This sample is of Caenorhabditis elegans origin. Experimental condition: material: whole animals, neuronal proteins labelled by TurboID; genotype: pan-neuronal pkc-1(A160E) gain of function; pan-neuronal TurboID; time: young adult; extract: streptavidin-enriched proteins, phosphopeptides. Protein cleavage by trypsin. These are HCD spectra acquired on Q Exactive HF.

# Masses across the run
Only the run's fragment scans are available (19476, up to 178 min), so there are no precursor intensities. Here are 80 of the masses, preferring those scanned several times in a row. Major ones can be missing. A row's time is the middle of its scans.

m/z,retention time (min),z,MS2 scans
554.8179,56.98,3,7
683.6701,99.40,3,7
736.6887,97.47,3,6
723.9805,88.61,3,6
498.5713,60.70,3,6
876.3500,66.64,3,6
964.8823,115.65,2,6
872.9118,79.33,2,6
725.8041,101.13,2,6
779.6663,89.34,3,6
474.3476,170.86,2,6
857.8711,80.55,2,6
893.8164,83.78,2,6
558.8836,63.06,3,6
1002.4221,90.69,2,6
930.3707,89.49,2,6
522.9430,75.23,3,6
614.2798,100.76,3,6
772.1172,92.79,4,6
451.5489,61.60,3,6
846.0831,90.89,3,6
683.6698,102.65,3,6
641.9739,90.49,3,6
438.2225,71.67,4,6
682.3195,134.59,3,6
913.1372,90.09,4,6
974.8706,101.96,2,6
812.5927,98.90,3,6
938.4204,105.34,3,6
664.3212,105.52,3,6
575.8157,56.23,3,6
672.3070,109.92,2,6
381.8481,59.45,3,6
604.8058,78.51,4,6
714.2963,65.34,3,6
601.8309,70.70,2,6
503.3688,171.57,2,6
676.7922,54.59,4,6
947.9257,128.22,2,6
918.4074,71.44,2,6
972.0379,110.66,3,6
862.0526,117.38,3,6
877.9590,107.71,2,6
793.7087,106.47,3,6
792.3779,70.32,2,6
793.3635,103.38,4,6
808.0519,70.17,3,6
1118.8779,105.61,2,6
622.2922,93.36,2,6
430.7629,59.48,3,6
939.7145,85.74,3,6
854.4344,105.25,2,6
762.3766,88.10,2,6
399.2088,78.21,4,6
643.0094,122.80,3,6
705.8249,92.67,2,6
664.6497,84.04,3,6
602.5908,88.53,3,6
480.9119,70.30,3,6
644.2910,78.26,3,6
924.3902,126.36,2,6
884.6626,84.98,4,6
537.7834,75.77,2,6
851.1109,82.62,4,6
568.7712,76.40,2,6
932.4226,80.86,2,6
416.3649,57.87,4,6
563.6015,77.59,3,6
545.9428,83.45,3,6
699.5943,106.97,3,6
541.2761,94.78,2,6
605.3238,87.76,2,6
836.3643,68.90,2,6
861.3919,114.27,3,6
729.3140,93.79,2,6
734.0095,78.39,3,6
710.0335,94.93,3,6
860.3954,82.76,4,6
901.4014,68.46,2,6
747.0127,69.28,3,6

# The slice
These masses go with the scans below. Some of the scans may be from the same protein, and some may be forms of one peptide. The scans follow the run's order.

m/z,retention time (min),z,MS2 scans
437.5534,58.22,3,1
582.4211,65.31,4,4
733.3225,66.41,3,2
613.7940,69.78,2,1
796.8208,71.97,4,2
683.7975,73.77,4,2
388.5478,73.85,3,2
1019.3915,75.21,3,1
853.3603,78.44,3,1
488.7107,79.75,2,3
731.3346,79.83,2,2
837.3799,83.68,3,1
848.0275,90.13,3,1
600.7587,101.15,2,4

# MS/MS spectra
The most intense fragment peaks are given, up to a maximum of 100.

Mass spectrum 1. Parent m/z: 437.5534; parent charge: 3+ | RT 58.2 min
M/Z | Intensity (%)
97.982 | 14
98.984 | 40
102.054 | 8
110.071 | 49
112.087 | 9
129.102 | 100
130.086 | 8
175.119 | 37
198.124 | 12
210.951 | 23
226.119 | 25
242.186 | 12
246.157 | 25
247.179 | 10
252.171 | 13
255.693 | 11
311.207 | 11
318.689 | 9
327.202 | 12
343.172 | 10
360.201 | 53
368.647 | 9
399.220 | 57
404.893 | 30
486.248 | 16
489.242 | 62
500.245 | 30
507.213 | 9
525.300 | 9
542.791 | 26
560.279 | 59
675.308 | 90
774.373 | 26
Candidates:
  KLS[Phospho]KVDAENAR (near certain)
Fragment ions:
  102.054 immonium E
  112.087 immonium R-NH3
  175.119 y1
  242.186 b2
  246.157 y2
  311.207 b3-H3PO4
  327.202 b6-H3PO4 2+
  343.172 y3-NH3
  360.201 y3
  404.893 precursor-H3PO4 3+
  486.248 y9-H3PO4 2+
  489.242 y4
  542.791 y10-H3PO4 2+
  560.279 y5
  675.308 y6
  774.373 y7

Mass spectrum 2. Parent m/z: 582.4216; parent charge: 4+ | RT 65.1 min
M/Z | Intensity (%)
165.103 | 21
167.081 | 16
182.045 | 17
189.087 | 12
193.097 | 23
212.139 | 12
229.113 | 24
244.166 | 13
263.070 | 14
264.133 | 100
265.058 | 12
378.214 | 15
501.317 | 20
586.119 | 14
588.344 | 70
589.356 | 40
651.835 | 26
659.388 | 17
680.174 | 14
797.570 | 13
Candidates: not identified

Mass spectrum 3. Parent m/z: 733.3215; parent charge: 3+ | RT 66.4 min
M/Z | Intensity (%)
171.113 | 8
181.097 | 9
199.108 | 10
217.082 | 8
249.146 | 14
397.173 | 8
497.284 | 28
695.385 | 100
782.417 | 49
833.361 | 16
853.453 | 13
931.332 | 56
Candidates:
  RNS[Phospho]YGASDPTSEASPTPPQR (toss-up)
  RNSYGAS[Phospho]DPTSEASPTPPQR (long shot)
Same sequence; the site is what is uncertain.
Fragment ions for the first candidate:
  171.113 int. PT-CO
  181.097 int. PT-H2O
  199.108 int. PT
  217.082 int. SE
  249.146 y4 2+
  497.284 y4
  695.385 y6
  782.417 y7
  833.361 b8-H3PO4
  853.453 y8
  931.332 b8

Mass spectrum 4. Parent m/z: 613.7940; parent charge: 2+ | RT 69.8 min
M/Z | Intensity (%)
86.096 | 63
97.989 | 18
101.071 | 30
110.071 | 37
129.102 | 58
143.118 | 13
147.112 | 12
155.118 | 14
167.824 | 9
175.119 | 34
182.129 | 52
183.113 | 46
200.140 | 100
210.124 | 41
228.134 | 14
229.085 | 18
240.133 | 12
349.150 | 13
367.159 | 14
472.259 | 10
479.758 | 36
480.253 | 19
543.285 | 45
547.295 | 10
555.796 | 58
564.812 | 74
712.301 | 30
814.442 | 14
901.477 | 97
Candidates: unassigned

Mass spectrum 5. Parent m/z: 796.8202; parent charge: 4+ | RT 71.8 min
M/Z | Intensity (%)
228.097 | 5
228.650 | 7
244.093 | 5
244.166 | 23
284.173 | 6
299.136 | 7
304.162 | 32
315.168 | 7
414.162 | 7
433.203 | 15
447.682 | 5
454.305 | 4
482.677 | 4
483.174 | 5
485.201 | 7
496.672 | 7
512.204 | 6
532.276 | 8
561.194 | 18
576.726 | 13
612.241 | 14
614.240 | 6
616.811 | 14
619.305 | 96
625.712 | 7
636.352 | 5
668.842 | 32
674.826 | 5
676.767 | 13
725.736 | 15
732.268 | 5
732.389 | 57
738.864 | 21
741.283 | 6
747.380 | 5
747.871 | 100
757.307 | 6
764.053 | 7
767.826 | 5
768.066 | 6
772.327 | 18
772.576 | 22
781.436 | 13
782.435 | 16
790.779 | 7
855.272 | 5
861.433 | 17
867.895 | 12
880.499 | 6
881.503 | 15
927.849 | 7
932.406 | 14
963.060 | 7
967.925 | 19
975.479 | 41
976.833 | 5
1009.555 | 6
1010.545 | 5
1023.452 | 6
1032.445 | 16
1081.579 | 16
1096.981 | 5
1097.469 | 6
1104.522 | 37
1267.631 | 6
Candidates:
  KADES[Phospho]EDHEEAEEEEDKENEISVEER (near certain)
Fragment ions:
  244.093 int. EN
  304.162 y2
  315.168 b3
  433.203 y3
  447.682 b8-H3PO4 2+
  496.672 b8 2+
  512.204 b9-H3PO4 2+
  532.276 y4
  561.194 b9 2+
  576.726 b10-H3PO4 2+
  612.241 b11-H3PO4 2+
  616.811 y10 2+
  619.305 y5
  625.712 b10 2+
  676.767 b12-H3PO4 2+
  732.389 y6
  741.283 b13-H3PO4 2+
  757.307 b7-H3PO4
  772.327 precursor-H3PO4 4+
  772.576 precursor-H3PO4 4+ isotope
  855.272 b7
  861.433 y7
  867.895 y14 2+
  927.849 b16-H3PO4 2+
  932.406 y15 2+
  967.925 y16 2+
  975.479 y8
  976.833 b16 2+
  1023.452 y17-H2O 2+
  1032.445 y17 2+
  1096.981 y18 2+
  1104.522 y9

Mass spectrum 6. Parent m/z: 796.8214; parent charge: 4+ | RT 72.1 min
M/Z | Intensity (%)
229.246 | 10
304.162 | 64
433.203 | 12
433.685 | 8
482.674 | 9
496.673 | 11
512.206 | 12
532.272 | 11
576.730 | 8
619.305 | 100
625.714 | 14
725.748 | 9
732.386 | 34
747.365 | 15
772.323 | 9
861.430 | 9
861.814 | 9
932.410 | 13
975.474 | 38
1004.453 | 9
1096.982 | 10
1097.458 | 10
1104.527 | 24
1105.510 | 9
Same precursor as scan 5 and at about the same time. Recurring here: that scan's y3, y4, y5, y6, y7, y8, y9 and y15 2+.
Candidates:
  KADES[Phospho]EDHEEAEEEEDKENEISVEER (near certain)
Fragment ions:
  304.162 y2
  433.203 y3
  496.673 b8 2+
  512.206 b9-H3PO4 2+
  532.272 y4
  576.730 b10-H3PO4 2+
  619.305 y5
  625.714 b10 2+
  725.748 b12 2+
  732.386 y6
  772.323 precursor-H3PO4 4+
  861.430 y7
  932.410 y15 2+
  975.474 y8
  1104.527 y9

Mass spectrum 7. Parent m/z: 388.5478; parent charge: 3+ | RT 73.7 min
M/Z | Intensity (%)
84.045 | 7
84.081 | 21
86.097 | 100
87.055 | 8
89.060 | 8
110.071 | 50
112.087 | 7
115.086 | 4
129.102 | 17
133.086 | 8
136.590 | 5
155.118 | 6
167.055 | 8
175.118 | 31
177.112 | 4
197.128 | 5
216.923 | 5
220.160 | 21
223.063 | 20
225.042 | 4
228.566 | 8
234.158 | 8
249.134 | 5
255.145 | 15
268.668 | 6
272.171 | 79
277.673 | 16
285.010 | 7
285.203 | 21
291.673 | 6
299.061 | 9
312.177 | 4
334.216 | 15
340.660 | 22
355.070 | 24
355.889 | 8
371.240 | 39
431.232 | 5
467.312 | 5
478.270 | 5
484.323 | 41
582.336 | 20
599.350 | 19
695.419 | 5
Candidates:
  RKS[Phospho]LDLVPR (near certain)
Fragment ions:
  84.081 immonium K-NH3
  86.097 immonium L/I
  112.087 immonium R-NH3
  136.590 y2 2+
  175.118 y1
  197.128 int. VP
  234.158 b4-H3PO4 2+
  255.145 y2-NH3
  272.171 y2
  285.203 b2
  291.673 b5-H3PO4 2+
  340.660 b5 2+
  355.889 precursor-H3PO4 3+
  371.240 y3
  467.312 b4-H3PO4
  484.323 y4
  582.336 b5-H3PO4
  599.350 y5
  695.419 b6-H3PO4

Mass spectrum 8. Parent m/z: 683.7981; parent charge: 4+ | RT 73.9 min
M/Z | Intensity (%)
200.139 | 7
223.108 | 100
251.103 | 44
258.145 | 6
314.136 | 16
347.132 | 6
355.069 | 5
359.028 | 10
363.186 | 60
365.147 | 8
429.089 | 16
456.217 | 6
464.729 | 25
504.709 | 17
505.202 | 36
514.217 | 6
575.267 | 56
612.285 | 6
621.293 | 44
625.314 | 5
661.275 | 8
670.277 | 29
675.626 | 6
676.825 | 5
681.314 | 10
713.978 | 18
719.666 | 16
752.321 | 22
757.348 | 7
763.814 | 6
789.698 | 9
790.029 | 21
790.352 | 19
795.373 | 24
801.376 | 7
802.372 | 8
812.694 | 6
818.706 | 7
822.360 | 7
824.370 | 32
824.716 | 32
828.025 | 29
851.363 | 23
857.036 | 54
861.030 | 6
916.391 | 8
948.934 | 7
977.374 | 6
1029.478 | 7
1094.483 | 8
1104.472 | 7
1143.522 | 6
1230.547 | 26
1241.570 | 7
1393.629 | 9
Candidates:
  YSNLDDRTELGEPTDQRS[Phospho]PDSEK (very likely)
Fragment ions:
  223.108 a2
  251.103 b2
  258.145 y2-H2O
  314.136 int. PTD
  347.132 b3-H2O
  363.186 y3
  365.147 b3
  464.729 y8-H3PO4 2+
  504.709 y8-H2O 2+
  505.202 y8-NH3 2+
  575.267 y5
  621.293 y11-H3PO4 2+
  661.275 y11-H2O 2+
  670.277 y11 2+
  675.626 y17 3+
  713.978 y18 3+
  752.321 b19 3+
  790.029 y20 3+
  828.025 y21 3+
  857.036 y22 3+
  1094.483 b9
  1241.570 y11-H3PO4
  1393.629 b12

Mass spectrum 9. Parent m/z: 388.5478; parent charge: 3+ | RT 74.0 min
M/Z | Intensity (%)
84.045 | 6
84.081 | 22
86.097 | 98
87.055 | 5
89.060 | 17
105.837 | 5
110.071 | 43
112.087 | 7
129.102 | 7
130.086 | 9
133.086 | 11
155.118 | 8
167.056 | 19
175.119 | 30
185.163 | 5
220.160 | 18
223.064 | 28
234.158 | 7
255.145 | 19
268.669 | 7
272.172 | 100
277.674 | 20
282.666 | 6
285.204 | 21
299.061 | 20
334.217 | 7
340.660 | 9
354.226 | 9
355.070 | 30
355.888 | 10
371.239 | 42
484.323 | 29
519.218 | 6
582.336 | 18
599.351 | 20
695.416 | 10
Same precursor as scan 7 and at about the same time. Shared peaks include scan 7's b2, b5 2+, y1, y2, y3, y4 and y5.
Candidates:
  RKS[Phospho]LDLVPR (near certain)
Fragment ions:
  84.081 immonium K-NH3
  86.097 immonium L/I
  112.087 immonium R-NH3
  175.119 y1
  234.158 b4-H3PO4 2+
  255.145 y2-NH3
  272.172 y2
  285.204 b2
  340.660 b5 2+
  354.226 b3-H3PO4
  355.888 precursor-H3PO4 3+
  371.239 y3
  484.323 y4
  582.336 b5-H3PO4
  599.351 y5
  695.416 b6-H3PO4

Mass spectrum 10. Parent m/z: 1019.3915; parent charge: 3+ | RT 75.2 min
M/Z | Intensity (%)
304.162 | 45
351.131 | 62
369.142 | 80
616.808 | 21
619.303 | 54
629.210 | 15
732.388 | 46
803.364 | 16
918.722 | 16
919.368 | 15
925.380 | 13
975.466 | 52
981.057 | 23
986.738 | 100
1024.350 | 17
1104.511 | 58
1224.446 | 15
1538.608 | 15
Compared with scan 5, the neutral mass is about 128.10 Da lighter. The peaks in common include scan 5's y2, y5, y6, y8, y9 and y10 2+.
Candidates:
  ADES[Phospho]EDHEEAEEEEDKENEISVEER (very likely)
Fragment ions:
  304.162 y2
  616.808 y10 2+
  619.303 y5
  629.210 b6-H3PO4
  732.388 y6
  803.364 y13 2+
  975.466 y8
  986.738 precursor-H3PO4 3+
  1024.350 b9-H3PO4
  1104.511 y9

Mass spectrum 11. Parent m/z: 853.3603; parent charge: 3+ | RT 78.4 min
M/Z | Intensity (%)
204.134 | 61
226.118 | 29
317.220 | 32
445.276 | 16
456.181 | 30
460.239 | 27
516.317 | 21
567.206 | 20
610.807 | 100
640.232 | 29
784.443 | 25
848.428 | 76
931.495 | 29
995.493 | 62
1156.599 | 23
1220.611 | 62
Candidates:
  SNSNAGGS[Phospho]PDEQNPQFGM[Oxidation]QAQLGK (long shot)
  SNS[Phospho]NAGGSPDEQNPQFGM[Oxidation]QAQLGK (long shot)
  S[Phospho]NSNAGGSPDEQNPQFGM[Oxidation]QAQLGK (long shot)
Same sequence; the site is what is uncertain.
Fragment ions for the first candidate:
  204.134 y2
  226.118 int. PQ
  317.220 y3
  445.276 y4
  456.181 b5-H2O
  516.317 y5
  610.807 y11 2+
  848.428 y8
  931.495 y9-CH4SO
  995.493 y9
  1220.611 y11

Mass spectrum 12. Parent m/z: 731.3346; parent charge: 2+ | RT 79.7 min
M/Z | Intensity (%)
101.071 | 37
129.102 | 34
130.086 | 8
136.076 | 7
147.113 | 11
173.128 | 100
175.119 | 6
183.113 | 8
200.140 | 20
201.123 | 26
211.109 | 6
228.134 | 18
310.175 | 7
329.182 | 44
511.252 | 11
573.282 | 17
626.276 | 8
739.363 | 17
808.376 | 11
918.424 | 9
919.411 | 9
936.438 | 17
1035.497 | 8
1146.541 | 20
Candidates:
  TVQVQS[Phospho]LDNSYK (near certain)
Fragment ions:
  101.071 immonium Q
  129.102 y1-H2O
  130.086 y1-NH3
  136.076 immonium Y
  147.113 y1
  173.128 a2
  183.113 b2-H2O
  200.140 int. VQ-CO
  201.123 b2
  228.134 int. VQ
  310.175 y2
  329.182 b3
  511.252 y4
  626.276 y5
  739.363 y6
  808.376 y7-H3PO4
  936.438 y8-H3PO4

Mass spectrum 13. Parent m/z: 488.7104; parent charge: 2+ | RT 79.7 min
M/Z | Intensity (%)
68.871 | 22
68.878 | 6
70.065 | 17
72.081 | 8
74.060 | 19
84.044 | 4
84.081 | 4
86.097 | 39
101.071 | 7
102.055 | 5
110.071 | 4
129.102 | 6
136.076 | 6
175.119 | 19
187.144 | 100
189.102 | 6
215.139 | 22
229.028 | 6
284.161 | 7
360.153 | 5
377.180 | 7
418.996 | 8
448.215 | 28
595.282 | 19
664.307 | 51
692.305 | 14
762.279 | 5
Candidates:
  TLS[Phospho]FASDR (near certain)
Fragment ions:
  74.060 a1
  86.097 immonium L/I
  175.119 y1
  187.144 a2
  215.139 b2
  284.161 b3-H3PO4
  360.153 y3-NH3
  377.180 y3
  448.215 y4
  595.282 y5
  664.307 y6-H3PO4
  762.279 y6

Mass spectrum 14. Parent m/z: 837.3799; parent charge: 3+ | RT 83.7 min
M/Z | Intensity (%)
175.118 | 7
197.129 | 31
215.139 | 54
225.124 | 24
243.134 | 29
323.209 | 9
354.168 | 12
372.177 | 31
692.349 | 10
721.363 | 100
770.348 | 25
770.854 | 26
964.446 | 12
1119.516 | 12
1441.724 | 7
Candidates:
  EIEIEQNDPPKSVS[Phospho]GDNFQQR (toss-up)
  EIEIEQNDPPKS[Phospho]VSGDNFQQR (long shot)
Same sequence; the site is what is uncertain.
Fragment ions for the first candidate:
  175.118 y1
  215.139 a2
  225.124 b2-H2O
  243.134 b2
  323.209 int. PPK
  354.168 b3-H2O
  372.177 b3
  692.349 y5
  721.363 y13-H3PO4 2+
  770.348 y13 2+
  770.854 y13 2+ isotope
  964.446 y17-H3PO4 2+
  1119.516 y10-H3PO4
  1441.724 y13-H3PO4

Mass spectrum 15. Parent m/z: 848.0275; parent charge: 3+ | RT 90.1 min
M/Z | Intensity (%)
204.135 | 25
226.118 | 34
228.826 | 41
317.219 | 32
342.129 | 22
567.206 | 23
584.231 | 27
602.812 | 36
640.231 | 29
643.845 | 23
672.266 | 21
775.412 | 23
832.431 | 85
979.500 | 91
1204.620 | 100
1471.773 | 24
Candidates:
  SNSNAGGS[Phospho]PDEQNPQFGMQAQLGK (toss-up)
  S[Phospho]NSNAGGSPDEQNPQFGMQAQLGK (long shot)
  SNS[Phospho]NAGGSPDEQNPQFGMQAQLGK (long shot)
Same sequence; the site is what is uncertain.
Fragment ions for the first candidate:
  204.135 y2
  226.118 int. PQ
  317.219 y3
  342.129 int. PDE
  584.231 int. PDEQN
  602.812 y11 2+
  775.412 y7
  832.431 y8
  979.500 y9
  1204.620 y11

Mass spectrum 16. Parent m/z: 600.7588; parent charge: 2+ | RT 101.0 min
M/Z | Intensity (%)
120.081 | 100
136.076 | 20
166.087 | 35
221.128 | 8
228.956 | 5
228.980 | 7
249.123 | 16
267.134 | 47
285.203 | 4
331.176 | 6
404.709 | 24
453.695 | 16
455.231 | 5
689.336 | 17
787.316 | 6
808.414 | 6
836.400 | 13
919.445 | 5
Candidates: unassigned

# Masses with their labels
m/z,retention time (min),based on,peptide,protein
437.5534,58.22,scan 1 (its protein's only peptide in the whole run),KLS[Phospho]KVDAENAR,rap-3 (rests on one peptide)
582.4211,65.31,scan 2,no label,-
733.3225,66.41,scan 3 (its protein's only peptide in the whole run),RNS[Phospho]YGASDPTSEASPTPPQR (site uncertain),dagl-2 (rests on one peptide)
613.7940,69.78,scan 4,no label,-
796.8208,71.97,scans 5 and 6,KADES[Phospho]EDHEEAEEEEDKENEISVEER,spat-2
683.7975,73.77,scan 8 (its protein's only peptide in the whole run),YSNLDDRTELGEPTDQRS[Phospho]PDSEK,svop-1 (rests on one peptide)
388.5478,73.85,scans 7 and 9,RKS[Phospho]LDLVPR,frm-3
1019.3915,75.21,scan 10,ADES[Phospho]EDHEEAEEEEDKENEISVEER,spat-2
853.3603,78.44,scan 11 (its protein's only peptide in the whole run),SNSNAGGS[Phospho]PDEQNPQFGM[Oxidation]QAQLGK (site uncertain),Protein YIPF (O18212) (rests on one peptide)
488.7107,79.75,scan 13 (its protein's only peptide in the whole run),TLS[Phospho]FASDR,twk-13 (rests on one peptide)
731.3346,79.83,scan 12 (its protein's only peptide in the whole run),TVQVQS[Phospho]LDNSYK,Ovule protein (Q20753) (rests on one peptide)
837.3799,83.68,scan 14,EIEIEQNDPPKSVS[Phospho]GDNFQQR (site uncertain),frm-3
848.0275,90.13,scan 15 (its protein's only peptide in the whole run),SNSNAGGS[Phospho]PDEQNPQFGMQAQLGK (site uncertain),Protein YIPF (O18212) (rests on one peptide)
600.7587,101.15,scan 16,no label,-

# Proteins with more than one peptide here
- Scans 5, 6 and 10: 2 peptides of Protein lilliputian (spat-2, A0A1I6CM95). These scans cover residues 350-375 of its 965 residues.
- Scans 7, 9 and 14: 2 peptides of Moesin/ezrin/radixin homolog 1 (frm-3, O17905). These scans cover residues 506-526 and 863-871 of its 1091 residues.